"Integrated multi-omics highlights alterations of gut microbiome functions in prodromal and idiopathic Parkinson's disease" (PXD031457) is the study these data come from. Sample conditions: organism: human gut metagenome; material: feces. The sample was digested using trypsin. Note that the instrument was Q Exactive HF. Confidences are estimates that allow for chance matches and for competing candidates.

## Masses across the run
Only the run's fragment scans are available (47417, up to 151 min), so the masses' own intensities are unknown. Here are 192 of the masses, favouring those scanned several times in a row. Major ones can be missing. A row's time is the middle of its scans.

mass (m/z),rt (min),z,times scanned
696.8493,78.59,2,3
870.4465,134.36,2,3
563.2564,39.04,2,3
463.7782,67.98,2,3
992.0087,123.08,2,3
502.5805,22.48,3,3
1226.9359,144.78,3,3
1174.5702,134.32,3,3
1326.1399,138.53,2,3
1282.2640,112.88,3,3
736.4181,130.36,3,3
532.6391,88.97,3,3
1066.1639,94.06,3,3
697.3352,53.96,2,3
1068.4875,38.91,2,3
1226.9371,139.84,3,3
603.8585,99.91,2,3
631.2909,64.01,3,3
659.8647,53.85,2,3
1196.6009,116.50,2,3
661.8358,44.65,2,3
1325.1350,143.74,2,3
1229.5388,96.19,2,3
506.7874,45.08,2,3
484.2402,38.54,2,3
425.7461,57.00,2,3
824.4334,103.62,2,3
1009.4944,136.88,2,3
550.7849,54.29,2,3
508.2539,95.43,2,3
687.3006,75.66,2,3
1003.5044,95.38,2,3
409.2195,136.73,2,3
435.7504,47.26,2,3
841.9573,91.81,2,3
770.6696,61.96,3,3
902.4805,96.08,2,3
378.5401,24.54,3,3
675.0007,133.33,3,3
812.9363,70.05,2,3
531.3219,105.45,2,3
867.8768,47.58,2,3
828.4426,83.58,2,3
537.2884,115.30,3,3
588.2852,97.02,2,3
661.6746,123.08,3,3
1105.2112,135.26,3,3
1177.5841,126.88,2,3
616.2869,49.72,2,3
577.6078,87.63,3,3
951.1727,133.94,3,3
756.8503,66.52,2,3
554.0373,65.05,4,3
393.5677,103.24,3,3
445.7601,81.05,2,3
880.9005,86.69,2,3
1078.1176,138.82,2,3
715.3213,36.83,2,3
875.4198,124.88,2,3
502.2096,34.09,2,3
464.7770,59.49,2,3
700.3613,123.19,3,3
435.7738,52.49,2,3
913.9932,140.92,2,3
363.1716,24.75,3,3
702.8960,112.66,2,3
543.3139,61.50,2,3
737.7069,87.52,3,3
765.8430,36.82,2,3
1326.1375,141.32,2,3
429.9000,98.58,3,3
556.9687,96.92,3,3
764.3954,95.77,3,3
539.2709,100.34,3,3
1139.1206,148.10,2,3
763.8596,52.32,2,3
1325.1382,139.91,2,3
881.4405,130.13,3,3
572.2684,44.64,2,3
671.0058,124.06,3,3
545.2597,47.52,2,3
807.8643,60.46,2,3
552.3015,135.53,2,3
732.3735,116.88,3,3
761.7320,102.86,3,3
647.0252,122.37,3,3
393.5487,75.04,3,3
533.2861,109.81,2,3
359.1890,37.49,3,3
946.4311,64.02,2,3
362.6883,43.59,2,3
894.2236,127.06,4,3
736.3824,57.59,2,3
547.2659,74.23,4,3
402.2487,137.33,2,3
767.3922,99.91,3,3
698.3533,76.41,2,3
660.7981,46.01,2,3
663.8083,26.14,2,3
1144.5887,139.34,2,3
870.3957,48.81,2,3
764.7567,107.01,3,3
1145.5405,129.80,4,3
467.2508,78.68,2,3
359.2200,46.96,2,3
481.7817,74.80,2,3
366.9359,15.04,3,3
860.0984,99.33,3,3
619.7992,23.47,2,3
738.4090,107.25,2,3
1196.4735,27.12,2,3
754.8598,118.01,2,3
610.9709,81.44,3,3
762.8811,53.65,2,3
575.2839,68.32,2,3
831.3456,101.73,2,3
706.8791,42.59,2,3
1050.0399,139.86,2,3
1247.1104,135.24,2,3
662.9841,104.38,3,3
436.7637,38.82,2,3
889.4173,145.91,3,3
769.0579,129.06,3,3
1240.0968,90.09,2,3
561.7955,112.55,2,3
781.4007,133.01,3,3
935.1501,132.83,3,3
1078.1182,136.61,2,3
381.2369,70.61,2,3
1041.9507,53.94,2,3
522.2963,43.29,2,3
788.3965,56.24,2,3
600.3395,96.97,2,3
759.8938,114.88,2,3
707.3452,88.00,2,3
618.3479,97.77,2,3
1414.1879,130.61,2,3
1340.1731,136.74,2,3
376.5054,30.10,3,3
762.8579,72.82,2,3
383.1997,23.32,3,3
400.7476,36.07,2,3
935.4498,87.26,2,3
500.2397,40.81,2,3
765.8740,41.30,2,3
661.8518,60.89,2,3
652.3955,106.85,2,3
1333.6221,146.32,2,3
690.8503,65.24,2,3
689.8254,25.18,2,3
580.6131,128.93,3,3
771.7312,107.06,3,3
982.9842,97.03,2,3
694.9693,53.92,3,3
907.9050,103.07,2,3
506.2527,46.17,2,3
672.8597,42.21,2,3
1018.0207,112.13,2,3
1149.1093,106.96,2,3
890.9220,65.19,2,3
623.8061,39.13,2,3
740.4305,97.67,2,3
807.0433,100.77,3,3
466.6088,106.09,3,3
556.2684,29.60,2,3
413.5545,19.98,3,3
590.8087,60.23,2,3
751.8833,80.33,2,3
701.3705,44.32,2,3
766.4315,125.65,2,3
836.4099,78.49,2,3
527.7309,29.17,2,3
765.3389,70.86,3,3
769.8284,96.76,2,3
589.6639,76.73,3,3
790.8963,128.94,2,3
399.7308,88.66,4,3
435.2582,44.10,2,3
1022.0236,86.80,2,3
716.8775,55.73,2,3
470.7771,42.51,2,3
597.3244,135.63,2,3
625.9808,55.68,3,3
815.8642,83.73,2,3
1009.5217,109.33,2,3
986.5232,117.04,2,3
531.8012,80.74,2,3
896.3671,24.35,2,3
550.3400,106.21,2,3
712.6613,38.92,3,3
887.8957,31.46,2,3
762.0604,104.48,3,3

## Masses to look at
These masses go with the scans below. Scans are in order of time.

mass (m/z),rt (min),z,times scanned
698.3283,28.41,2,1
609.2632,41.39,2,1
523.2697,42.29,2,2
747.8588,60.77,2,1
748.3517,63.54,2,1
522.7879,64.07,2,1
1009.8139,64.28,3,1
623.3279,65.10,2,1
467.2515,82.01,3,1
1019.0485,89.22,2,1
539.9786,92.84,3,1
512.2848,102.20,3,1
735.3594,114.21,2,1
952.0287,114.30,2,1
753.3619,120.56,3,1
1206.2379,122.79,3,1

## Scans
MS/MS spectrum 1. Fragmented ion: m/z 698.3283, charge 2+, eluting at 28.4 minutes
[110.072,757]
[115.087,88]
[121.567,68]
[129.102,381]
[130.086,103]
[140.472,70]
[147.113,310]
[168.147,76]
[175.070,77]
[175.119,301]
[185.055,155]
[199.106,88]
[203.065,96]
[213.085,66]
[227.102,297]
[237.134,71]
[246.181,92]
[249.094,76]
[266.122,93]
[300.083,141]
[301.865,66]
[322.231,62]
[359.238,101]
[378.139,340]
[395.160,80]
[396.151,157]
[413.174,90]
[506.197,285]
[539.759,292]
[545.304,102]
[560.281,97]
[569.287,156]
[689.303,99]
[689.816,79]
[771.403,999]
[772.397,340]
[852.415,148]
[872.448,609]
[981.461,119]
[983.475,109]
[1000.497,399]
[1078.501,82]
Top candidate: EEHQTPEGEALR
How sure: 98%
Explained peaks: 110.072 is imm. H | 175.119 is y1 | 199.106 is internal TP | 227.102 is internal PE | 359.238 is y3 | 378.139 is b3-H2O | 396.151 is b3 | 506.197 is b4-H2O | 545.304 is y5 | 560.281 is y10-H2O 2+ | 569.287 is y10 2+ | 689.816 is precursor-NH3 2+ | 771.403 is y7 | 872.448 is y8 | 983.475 is y9-NH3 | 1000.497 is y9

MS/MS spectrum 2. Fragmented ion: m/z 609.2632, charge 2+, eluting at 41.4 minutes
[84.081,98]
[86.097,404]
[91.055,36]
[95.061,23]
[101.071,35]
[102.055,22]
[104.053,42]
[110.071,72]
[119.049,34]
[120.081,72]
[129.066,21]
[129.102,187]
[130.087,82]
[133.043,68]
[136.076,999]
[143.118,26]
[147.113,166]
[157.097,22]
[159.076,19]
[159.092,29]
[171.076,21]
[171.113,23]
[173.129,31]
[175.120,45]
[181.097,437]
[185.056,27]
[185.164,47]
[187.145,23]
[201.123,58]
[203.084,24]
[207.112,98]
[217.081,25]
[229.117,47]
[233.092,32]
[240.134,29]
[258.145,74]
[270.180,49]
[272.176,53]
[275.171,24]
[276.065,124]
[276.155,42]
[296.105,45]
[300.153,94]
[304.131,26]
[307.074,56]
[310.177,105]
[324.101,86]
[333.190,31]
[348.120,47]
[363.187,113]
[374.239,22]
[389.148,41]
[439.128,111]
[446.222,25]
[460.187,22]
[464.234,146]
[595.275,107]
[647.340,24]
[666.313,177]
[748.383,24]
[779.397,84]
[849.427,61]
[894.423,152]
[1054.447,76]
Top candidate: YC(cam)DIAMTSEK
How sure: 99%
Explained peaks: 84.081 is imm. K-NH3 | 86.097 is imm. L/I | 102.055 is imm. E | 104.053 is imm. M | 129.102 is y1-H2O | 130.087 is y1-NH3 | 133.043 is imm. C(cam) | 136.076 is imm. Y | 147.113 is y1 | 201.123 is internal DI-CO | 203.084 is internal AM | 217.081 is internal SE | 229.117 is internal DI | 258.145 is y2-H2O | 276.065 is internal C(cam)D | 276.155 is y2 | 296.105 is a2 | 300.153 is internal DIA | 304.131 is internal AMT | 324.101 is b2 | 363.187 is y3 | 389.148 is internal C(cam)DI | 439.128 is b3 | 446.222 is y4-H2O | 460.187 is internal C(cam)DIA | 464.234 is y4 | 595.275 is y5 | 666.313 is y6 | 779.397 is y7 | 894.423 is y8 | 1054.447 is y9

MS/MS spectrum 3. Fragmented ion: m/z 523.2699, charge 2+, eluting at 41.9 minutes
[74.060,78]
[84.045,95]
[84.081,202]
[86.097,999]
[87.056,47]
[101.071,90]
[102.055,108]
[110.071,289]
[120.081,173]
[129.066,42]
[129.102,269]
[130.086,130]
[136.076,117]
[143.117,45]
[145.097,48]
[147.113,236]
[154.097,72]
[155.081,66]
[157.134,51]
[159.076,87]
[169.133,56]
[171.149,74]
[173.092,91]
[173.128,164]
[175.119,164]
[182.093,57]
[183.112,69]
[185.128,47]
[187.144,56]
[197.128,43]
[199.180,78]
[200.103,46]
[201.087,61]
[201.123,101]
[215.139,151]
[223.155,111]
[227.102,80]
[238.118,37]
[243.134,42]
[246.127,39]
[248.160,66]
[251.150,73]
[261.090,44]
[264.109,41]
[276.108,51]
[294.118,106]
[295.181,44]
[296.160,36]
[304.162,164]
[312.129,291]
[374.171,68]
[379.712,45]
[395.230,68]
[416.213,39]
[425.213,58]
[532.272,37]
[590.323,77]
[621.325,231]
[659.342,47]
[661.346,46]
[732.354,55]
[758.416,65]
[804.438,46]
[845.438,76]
Top candidate: SSHIPEFTK
How sure: 99%
Explained peaks: 74.060 is imm. T | 84.045 is imm. E-H2O | 84.081 is imm. K-NH3 | 86.097 is imm. L/I | 102.055 is imm. E | 110.071 is imm. H | 120.081 is imm. F | 129.102 is y1-H2O | 130.086 is y1-NH3 | 147.113 is y1 | 248.160 is y2 | 294.118 is b3-H2O | 312.129 is b3 | 374.171 is internal PEF | 395.230 is y3 | 425.213 is b4 | 621.325 is y5

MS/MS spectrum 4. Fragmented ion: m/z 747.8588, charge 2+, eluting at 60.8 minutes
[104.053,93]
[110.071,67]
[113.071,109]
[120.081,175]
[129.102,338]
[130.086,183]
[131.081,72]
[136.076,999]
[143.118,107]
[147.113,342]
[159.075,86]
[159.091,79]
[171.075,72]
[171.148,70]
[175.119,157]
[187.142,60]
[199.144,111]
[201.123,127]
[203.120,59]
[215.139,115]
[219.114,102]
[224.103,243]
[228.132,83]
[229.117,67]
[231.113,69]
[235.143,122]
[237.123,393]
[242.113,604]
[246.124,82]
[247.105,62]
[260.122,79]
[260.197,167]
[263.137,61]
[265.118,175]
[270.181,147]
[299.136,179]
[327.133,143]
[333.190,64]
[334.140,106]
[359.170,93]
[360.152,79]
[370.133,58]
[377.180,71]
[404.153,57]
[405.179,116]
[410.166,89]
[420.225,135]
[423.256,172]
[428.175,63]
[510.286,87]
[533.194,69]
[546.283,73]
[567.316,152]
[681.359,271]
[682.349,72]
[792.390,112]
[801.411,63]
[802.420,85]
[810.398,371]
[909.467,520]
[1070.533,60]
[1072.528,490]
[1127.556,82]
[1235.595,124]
Top candidate: ASTYYVENGSYLK
How sure: 99%
Explained peaks: 129.102 is y1-H2O | 130.086 is y1-NH3 | 131.081 is a2 | 136.076 is imm. Y | 147.113 is y1 | 159.075 is b2 | 201.123 is internal VE-CO | 229.117 is internal VE | 235.143 is internal YV-CO | 237.123 is internal TY-CO | 242.113 is b3-H2O | 247.105 is internal TY-H2O | 260.122 is b3 | 260.197 is y2 | 263.137 is internal YV | 265.118 is internal TY | 299.136 is internal YY-CO | 327.133 is internal YY | 405.179 is b4-H2O | 423.256 is y3 | 510.286 is y4 | 567.316 is y5 | 681.359 is y6 | 792.390 is y7-H2O | 810.398 is y7 | 909.467 is y8 | 1072.528 is y9 | 1235.595 is y10

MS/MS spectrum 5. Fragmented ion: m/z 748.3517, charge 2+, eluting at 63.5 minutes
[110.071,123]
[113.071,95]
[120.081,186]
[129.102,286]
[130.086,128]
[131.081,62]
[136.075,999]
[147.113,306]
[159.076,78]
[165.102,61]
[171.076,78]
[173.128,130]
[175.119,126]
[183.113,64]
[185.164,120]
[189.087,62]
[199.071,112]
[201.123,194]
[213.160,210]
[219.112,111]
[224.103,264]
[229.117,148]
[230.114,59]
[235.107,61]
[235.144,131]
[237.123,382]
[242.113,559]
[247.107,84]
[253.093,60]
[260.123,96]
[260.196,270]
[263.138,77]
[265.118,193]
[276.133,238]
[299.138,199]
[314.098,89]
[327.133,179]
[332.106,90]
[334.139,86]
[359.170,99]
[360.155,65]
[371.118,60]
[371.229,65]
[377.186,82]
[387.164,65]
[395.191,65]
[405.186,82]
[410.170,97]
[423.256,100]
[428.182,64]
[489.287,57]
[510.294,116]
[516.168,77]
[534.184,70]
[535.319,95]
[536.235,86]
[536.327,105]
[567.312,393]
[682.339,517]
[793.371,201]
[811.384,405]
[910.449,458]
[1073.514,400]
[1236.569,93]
Against scan 4, this peptide measures about 0.99 Da heavier. The peaks in common include scan 4's b2, b3, y1, y2, y3, y4 and y5. Shifted by that mass: scan 4's y6 to 682.339, y7 to 811.384, y8 to 910.449, y9 to 1073.514, y10 to 1236.569.
Top candidate: ASTYYVEN(deam)GSYLK
How sure: 99%
Explained peaks: 129.102 is y1-H2O | 130.086 is y1-NH3 | 131.081 is a2 | 136.075 is imm. Y | 147.113 is y1 | 159.076 is b2 | 171.076 is internal ST-H2O | 189.087 is internal ST | 201.123 is internal VE-CO | 229.117 is internal VE | 235.144 is internal YV-CO | 237.123 is internal TY-CO | 242.113 is b3-H2O | 247.107 is internal TY-H2O | 260.123 is b3 | 260.196 is y2 | 263.138 is internal YV | 265.118 is internal TY | 299.138 is internal YY-CO | 327.133 is internal YY | 410.170 is internal TYY-H2O | 423.256 is y3 | 428.182 is internal TYY | 510.294 is y4 | 567.312 is y5 | 682.339 is y6 | 793.371 is y7-H2O | 811.384 is y7 | 910.449 is y8 | 1073.514 is y9 | 1236.569 is y10

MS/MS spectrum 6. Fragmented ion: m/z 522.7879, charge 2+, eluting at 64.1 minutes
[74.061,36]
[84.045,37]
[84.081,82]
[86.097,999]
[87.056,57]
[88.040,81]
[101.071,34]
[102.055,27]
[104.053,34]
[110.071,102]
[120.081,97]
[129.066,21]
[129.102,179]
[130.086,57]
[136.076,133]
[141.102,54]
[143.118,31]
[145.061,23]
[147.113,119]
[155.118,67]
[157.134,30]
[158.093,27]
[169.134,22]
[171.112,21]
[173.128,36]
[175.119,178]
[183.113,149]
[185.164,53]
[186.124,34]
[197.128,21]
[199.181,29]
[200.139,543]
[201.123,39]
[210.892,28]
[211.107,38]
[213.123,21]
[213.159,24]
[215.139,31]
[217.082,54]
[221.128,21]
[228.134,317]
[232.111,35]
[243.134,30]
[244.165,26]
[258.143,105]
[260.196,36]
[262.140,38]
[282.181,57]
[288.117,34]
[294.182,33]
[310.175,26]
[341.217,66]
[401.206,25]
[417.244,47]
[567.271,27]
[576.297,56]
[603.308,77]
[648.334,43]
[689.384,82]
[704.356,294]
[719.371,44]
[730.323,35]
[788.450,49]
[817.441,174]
Top candidate: NLITGELER
How sure: 95%
Explained peaks: 74.061 is imm. T | 84.045 is imm. E-H2O | 86.097 is imm. L/I | 87.056 is a1 | 102.055 is imm. E | 158.093 is y1-NH3 | 175.119 is y1 | 197.128 is internal IT-H2O | 200.139 is a2 | 211.107 is b2-NH3 | 215.139 is internal IT | 228.134 is b2 | 243.134 is internal EL | 288.117 is internal TGE | 341.217 is b3 | 417.244 is y3 | 603.308 is y5 | 704.356 is y6 | 817.441 is y7

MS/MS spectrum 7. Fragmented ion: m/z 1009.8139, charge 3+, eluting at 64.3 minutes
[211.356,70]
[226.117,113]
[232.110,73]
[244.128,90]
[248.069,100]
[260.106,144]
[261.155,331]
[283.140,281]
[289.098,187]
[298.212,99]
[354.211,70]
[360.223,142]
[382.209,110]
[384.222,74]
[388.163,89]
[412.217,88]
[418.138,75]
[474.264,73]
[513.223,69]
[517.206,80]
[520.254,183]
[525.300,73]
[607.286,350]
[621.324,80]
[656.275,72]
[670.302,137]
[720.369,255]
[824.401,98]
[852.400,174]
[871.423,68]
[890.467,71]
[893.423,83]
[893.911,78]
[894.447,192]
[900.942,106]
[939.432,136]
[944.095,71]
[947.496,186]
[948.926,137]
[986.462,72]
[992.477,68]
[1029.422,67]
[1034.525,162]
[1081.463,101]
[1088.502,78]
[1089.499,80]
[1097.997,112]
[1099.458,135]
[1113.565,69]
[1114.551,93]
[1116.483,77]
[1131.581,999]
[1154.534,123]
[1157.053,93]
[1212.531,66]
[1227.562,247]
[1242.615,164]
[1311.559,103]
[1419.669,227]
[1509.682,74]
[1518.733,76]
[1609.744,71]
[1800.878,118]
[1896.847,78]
Top candidate: VVVC(cam)QEHSC(cam)KPGQVC(cam)QPSGGILSC(cam)VNK
How sure: 99%
Explained peaks: 226.117 is internal QP | 232.110 is internal VC(cam)-CO | 244.128 is y2-NH3 | 248.069 is internal SC(cam) | 260.106 is internal VC(cam) | 261.155 is y2 | 283.140 is internal PGQ | 289.098 is internal C(cam)Q | 298.212 is b3 | 360.223 is y3 | 382.209 is internal PGQV | 388.163 is internal VC(cam)Q | 412.217 is internal PSGGI | 418.138 is internal C(cam)QE | 513.223 is internal HSC(cam)K | 517.206 is internal VC(cam)QE | 520.254 is y4 | 525.300 is internal PSGGIL | 607.286 is y5 | 720.369 is y6 | 824.401 is a7 | 852.400 is b7 | 890.467 is y8 | 900.942 is y17 2+ | 939.432 is b8 | 947.496 is y9 | 948.926 is b16 2+ | 1034.525 is y10 | 1081.463 is b9-H2O | 1097.997 is b20 2+ | 1099.458 is b9 | 1113.565 is y11-H2O | 1114.551 is y11-NH3 | 1131.581 is y11 | 1154.534 is b21 2+ | 1157.053 is y21 2+ | 1227.562 is b10 | 1242.615 is y12-NH3 | 1419.669 is y13 | 1509.682 is b13 | 1518.733 is y14 | 1800.878 is y17 | 1896.847 is b16

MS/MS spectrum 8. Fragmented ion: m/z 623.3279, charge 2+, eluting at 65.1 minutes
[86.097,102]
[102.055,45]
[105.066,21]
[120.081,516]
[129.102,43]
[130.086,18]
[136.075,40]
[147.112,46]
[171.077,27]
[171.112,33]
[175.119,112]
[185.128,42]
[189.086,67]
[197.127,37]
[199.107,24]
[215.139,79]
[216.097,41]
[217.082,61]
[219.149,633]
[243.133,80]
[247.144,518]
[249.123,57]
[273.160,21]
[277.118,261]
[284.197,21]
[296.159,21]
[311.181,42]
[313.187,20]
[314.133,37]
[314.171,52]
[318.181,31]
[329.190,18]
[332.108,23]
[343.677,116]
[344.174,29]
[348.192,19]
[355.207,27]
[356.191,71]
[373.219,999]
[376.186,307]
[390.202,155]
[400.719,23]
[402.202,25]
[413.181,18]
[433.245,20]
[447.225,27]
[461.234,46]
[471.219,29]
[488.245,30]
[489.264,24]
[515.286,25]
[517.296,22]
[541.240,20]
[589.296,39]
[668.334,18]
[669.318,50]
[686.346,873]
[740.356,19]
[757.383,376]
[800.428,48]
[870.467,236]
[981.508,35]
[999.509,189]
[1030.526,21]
Top candidate: unknown

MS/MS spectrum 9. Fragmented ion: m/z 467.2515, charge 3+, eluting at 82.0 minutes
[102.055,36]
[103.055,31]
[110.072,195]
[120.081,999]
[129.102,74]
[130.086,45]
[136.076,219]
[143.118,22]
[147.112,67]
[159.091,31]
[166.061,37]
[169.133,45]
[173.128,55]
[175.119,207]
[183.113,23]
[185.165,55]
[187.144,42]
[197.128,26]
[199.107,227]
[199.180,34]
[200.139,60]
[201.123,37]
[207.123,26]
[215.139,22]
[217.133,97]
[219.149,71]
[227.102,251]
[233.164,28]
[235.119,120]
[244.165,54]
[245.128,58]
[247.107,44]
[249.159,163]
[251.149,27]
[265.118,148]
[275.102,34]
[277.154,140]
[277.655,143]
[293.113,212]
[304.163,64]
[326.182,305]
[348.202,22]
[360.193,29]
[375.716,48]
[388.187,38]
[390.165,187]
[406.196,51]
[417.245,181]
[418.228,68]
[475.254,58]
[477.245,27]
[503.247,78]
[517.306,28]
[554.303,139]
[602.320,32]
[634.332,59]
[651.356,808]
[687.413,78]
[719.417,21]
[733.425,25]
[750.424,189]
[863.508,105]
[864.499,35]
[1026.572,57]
Top candidate: FPEYIVPHIER
How sure: 99%
Explained peaks: 102.055 is imm. E | 110.072 is imm. H | 120.081 is imm. F | 136.076 is imm. Y | 169.133 is internal VP-CO | 175.119 is y1 | 197.128 is internal VP | 199.107 is internal PE-CO | 207.123 is internal PH-CO | 217.133 is a2 | 227.102 is internal PE | 235.119 is internal PH | 245.128 is b2 | 249.159 is internal YI-CO | 251.149 is internal HI | 265.118 is internal EY-CO | 275.102 is internal EY-H2O | 277.154 is internal YI | 277.655 is y4 2+ | 293.113 is internal EY | 304.163 is y2 | 326.182 is y5 2+ | 348.202 is internal PHI | 375.716 is y6 2+ | 388.187 is internal EYI-H2O | 390.165 is internal PEY | 406.196 is internal EYI | 417.245 is y3 | 418.228 is y10 3+ | 477.245 is internal PHIE | 503.247 is internal PEYI | 554.303 is y4 | 602.320 is internal PEYIV | 634.332 is y5-NH3 | 651.356 is y5 | 750.424 is y6 | 863.508 is y7 | 1026.572 is y8

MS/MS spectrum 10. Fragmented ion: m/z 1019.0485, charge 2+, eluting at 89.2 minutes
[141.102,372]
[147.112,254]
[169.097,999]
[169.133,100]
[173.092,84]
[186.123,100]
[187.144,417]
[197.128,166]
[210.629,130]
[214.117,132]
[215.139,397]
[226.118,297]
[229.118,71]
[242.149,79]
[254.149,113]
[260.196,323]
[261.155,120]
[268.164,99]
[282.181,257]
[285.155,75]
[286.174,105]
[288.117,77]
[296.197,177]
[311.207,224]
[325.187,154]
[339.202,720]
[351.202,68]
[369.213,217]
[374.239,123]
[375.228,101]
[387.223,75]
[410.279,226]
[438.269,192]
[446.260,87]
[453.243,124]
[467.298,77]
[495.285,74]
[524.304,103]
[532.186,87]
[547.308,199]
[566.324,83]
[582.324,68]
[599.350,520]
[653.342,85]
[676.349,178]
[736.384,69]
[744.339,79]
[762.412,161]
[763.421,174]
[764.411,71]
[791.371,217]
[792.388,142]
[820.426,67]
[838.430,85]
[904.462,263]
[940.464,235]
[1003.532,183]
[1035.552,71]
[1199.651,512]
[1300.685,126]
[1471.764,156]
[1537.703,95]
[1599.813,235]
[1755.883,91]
Top candidate: PAIGVGAGNTPVVIDETADIK
How sure: 99%
Explained peaks: 141.102 is a2 | 147.112 is y1 | 169.097 is b2 | 169.133 is internal PV-CO | 173.092 is internal TA | 197.128 is internal PV | 214.117 is internal GVG | 229.118 is internal ID | 242.149 is internal AIG | 260.196 is y2 | 282.181 is b3 | 285.155 is internal GVGA | 288.117 is internal TAD | 296.197 is internal PVV | 311.207 is a4 | 339.202 is b4 | 375.228 is y3 | 438.269 is b5 | 446.260 is y4 | 467.298 is a6 | 495.285 is b6 | 524.304 is internal PVVID | 547.308 is y5 | 566.324 is b7 | 676.349 is y6 | 736.384 is y14 2+ | 791.371 is y7 | 820.426 is b10-H2O | 838.430 is b10 | 904.462 is y8 | 1003.532 is y9 | 1199.651 is y11 | 1300.685 is y12 | 1471.764 is y14 | 1599.813 is y16 | 1755.883 is y18

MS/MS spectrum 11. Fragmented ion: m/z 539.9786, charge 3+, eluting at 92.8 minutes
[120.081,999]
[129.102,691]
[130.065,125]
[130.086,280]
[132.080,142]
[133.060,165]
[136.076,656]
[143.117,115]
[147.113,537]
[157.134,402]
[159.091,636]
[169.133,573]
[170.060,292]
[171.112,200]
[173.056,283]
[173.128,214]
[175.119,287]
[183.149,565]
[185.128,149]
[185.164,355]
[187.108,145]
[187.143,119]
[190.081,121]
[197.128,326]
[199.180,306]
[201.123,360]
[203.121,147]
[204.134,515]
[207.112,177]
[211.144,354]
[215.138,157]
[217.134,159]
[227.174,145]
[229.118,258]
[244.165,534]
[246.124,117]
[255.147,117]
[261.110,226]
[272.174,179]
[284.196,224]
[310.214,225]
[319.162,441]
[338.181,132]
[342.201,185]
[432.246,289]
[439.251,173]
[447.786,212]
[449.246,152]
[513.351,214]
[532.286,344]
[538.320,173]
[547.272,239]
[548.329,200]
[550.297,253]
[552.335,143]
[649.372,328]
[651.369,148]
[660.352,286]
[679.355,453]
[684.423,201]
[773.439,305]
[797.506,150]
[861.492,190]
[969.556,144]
Top candidate: TPITHVPVLIDLN(deam)GK
How sure: 98%
Explained peaks: 129.102 is y1-H2O | 130.086 is y1-NH3 | 147.113 is y1 | 171.112 is a2 | 187.108 is y2-NH3 | 204.134 is y2 | 284.196 is a3 | 310.214 is internal PVL | 319.162 is y3 | 338.181 is internal THV | 342.201 is internal LID | 432.246 is y4 | 532.286 is b5-H2O | 538.320 is internal PVLID | 547.272 is y5 | 550.297 is b5 | 649.372 is b6 | 660.352 is y6 | 773.439 is y7 | 969.556 is y9

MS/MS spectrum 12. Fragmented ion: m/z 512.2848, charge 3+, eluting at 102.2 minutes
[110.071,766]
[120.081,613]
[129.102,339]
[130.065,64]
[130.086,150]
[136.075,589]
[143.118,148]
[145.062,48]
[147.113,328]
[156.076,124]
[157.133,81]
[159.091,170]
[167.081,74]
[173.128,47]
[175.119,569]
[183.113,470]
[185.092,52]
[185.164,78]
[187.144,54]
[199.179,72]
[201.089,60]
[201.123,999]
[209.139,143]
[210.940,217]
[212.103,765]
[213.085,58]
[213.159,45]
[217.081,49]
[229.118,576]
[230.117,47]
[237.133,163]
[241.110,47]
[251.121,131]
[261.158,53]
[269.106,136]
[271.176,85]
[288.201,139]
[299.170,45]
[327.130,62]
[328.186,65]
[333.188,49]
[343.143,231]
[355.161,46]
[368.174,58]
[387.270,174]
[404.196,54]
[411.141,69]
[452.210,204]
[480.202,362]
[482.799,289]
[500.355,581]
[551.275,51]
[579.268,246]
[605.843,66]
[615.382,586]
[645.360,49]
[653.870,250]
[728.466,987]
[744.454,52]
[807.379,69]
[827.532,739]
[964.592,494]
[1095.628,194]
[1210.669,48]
Top candidate: IDPNMHVIDIVLR
How sure: 99%
Explained peaks: 110.071 is imm. H | 175.119 is y1 | 185.092 is internal DP-CO | 185.164 is internal VI-CO | 201.123 is a2 | 209.139 is internal HV-CO | 212.103 is internal PN | 213.085 is internal DP | 213.159 is internal VI | 229.118 is b2 | 237.133 is internal HV | 241.110 is internal MH-CO | 269.106 is internal MH | 271.176 is y2-NH3 | 288.201 is y2 | 327.130 is internal DPN | 328.186 is internal VID | 343.143 is internal PNM | 368.174 is internal MHV | 387.270 is y3 | 404.196 is b7 2+ | 480.202 is internal PNMH | 482.799 is y8 2+ | 500.355 is y4 | 579.268 is internal PNMHV | 615.382 is y5 | 645.360 is y11-NH3 2+ | 653.870 is y11 2+ | 728.466 is y6 | 807.379 is b7 | 827.532 is y7 | 964.592 is y8 | 1095.628 is y9

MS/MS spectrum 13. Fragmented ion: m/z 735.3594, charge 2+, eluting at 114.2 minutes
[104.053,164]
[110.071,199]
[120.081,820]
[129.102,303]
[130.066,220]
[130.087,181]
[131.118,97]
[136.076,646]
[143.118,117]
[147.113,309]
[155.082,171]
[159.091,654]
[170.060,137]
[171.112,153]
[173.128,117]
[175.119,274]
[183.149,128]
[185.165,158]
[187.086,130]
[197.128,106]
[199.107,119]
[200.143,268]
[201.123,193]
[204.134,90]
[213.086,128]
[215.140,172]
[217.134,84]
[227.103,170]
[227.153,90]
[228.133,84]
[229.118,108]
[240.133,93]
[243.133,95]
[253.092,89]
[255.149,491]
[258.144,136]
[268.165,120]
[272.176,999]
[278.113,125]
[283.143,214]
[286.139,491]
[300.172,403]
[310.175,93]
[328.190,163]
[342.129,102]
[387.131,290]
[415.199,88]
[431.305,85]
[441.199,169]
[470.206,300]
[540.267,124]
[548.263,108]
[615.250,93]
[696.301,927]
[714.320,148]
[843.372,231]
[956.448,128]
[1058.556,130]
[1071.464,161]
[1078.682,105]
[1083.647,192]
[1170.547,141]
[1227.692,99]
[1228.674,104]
Top candidate: WLVDLFPEC(cam)YK
How sure: 99%
Explained peaks: 120.081 is imm. F | 129.102 is y1-H2O | 130.087 is y1-NH3 | 136.076 is imm. Y | 147.113 is y1 | 159.091 is imm. W | 199.107 is internal PE-CO | 201.123 is internal DL-CO | 227.103 is internal PE | 229.118 is internal DL | 272.176 is a2 | 300.172 is b2 | 310.175 is y2 | 387.131 is internal PEC(cam) | 470.206 is y3 | 696.301 is y5 | 843.372 is y6 | 956.448 is y7 | 1071.464 is y8 | 1170.547 is y9

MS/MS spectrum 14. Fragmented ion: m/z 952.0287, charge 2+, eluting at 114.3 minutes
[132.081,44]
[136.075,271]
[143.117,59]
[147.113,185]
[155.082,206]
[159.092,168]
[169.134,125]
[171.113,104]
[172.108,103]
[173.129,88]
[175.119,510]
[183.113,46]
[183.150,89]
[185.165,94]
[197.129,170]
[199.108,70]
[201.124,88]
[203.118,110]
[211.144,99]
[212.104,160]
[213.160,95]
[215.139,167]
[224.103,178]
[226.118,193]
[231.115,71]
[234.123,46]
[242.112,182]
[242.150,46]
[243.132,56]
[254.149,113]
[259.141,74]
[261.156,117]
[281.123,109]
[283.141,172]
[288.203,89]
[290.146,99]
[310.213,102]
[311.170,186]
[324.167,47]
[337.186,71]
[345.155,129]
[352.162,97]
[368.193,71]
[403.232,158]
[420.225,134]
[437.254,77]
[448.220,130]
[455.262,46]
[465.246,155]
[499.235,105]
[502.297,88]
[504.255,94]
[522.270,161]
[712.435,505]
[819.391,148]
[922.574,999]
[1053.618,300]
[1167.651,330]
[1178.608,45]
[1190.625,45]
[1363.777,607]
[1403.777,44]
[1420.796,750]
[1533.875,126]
Top candidate: no peptide assigned

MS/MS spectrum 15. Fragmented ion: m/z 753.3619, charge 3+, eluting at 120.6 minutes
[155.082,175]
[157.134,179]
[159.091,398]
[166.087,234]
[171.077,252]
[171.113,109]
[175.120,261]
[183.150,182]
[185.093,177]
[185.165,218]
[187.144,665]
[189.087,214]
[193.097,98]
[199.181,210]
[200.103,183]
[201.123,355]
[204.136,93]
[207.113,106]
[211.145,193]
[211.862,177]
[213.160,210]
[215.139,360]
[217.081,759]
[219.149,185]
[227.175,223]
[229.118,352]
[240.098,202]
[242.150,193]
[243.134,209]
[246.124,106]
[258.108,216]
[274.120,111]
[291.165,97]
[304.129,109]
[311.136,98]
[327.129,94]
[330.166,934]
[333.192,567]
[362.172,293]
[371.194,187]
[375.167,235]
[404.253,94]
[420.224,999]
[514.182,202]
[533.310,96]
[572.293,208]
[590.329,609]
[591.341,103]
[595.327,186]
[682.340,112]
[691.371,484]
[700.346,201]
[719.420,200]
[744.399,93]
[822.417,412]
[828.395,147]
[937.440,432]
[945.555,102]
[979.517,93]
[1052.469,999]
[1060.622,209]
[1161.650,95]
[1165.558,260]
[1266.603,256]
Top candidate: TDLLEQAGYTIDDMTGISWK isolated at M+1
How sure: 99%
Explained peaks: 159.091 is imm. W | 171.113 is internal GI | 187.144 is internal TI-CO | 189.087 is a2 | 199.181 is internal LL-CO | 200.103 is internal QA | 201.123 is internal IS | 215.139 is internal TI | 217.081 is b2 | 227.175 is internal LL | 229.118 is internal DL | 240.098 is internal EQ-H2O | 243.134 is internal LE | 246.124 is internal SW-CO | 258.108 is internal EQ | 274.120 is internal SW | 330.166 is b3 | 333.192 is y2 | 371.194 is internal LEQ | 420.224 is y3 | 533.310 is y4 | 572.293 is b5 | 590.329 is y5 | 682.340 is b6-H2O | 691.371 is y6 | 700.346 is b6 | 822.417 is y7 | 937.440 is y8 | 1052.469 is y9 | 1165.558 is y10 | 1266.603 is y11

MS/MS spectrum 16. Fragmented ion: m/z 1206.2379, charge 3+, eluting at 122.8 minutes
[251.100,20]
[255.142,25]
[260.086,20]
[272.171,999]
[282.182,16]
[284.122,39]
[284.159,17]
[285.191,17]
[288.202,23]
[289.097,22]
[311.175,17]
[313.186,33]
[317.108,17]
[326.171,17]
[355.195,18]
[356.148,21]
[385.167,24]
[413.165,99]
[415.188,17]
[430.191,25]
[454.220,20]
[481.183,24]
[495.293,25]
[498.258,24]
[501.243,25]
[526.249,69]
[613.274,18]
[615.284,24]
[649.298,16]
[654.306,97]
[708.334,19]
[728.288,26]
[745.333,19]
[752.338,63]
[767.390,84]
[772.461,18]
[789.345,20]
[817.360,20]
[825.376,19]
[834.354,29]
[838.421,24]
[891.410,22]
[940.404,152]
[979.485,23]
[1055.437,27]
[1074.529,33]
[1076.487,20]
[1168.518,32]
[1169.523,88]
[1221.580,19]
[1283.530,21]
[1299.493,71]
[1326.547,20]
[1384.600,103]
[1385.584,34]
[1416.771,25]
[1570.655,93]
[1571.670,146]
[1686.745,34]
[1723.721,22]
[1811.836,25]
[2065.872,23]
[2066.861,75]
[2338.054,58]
Top candidate: GGSDYTASLIGAALPADEIQIWTDIDGMHNNDPR isolated at M+3
How sure: 80%
Alternatives: GGSDYTASLIGAALPADEIQ(deam)IWTDIDGMHNNDPR isolated at M+2, probability 10%
The extra dalton could be deamidation or an isotope peak.
Explained peaks for the first candidate: 255.142 is y2-NH3 | 260.086 is internal GSD | 272.171 is y2 | 282.182 is internal ALP | 284.122 is internal PAD | 313.186 is internal IGAA | 317.108 is b4 | 413.165 is internal PADE | 501.243 is y4 | 526.249 is internal PADEI | 615.284 is y5 | 654.306 is internal PADEIQ | 752.338 is y6 | 834.354 is b9-H2O | 940.404 is y8 | 1055.437 is y9 | 1076.487 is y18-NH3 2+ | 1168.518 is y10 | 1169.523 is y10 isotope | 1283.530 is y11 | 1384.600 is y12 | 1570.655 is y13 | 1571.670 is y13 isotope | 1811.836 is y15

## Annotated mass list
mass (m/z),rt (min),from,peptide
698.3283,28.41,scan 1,EEHQTPEGEALR
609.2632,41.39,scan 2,YC(cam)DIAMTSEK
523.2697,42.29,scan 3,SSHIPEFTK
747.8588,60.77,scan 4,ASTYYVENGSYLK
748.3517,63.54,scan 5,ASTYYVEN(deam)GSYLK
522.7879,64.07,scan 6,NLITGELER
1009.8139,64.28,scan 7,VVVC(cam)QEHSC(cam)KPGQVC(cam)QPSGGILSC(cam)VNK
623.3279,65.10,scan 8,no label
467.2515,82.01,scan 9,FPEYIVPHIER
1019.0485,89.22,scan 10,PAIGVGAGNTPVVIDETADIK
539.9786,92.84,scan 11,TPITHVPVLIDLN(deam)GK
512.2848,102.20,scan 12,IDPNMHVIDIVLR
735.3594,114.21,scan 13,WLVDLFPEC(cam)YK
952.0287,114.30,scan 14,no label
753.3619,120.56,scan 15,TDLLEQAGYTIDDMTGISWK isolated at M+1
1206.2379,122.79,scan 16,GGSDYTASLIGAALPADEIQIWTDIDGMHNNDPR isolated at M+3 (uncertain)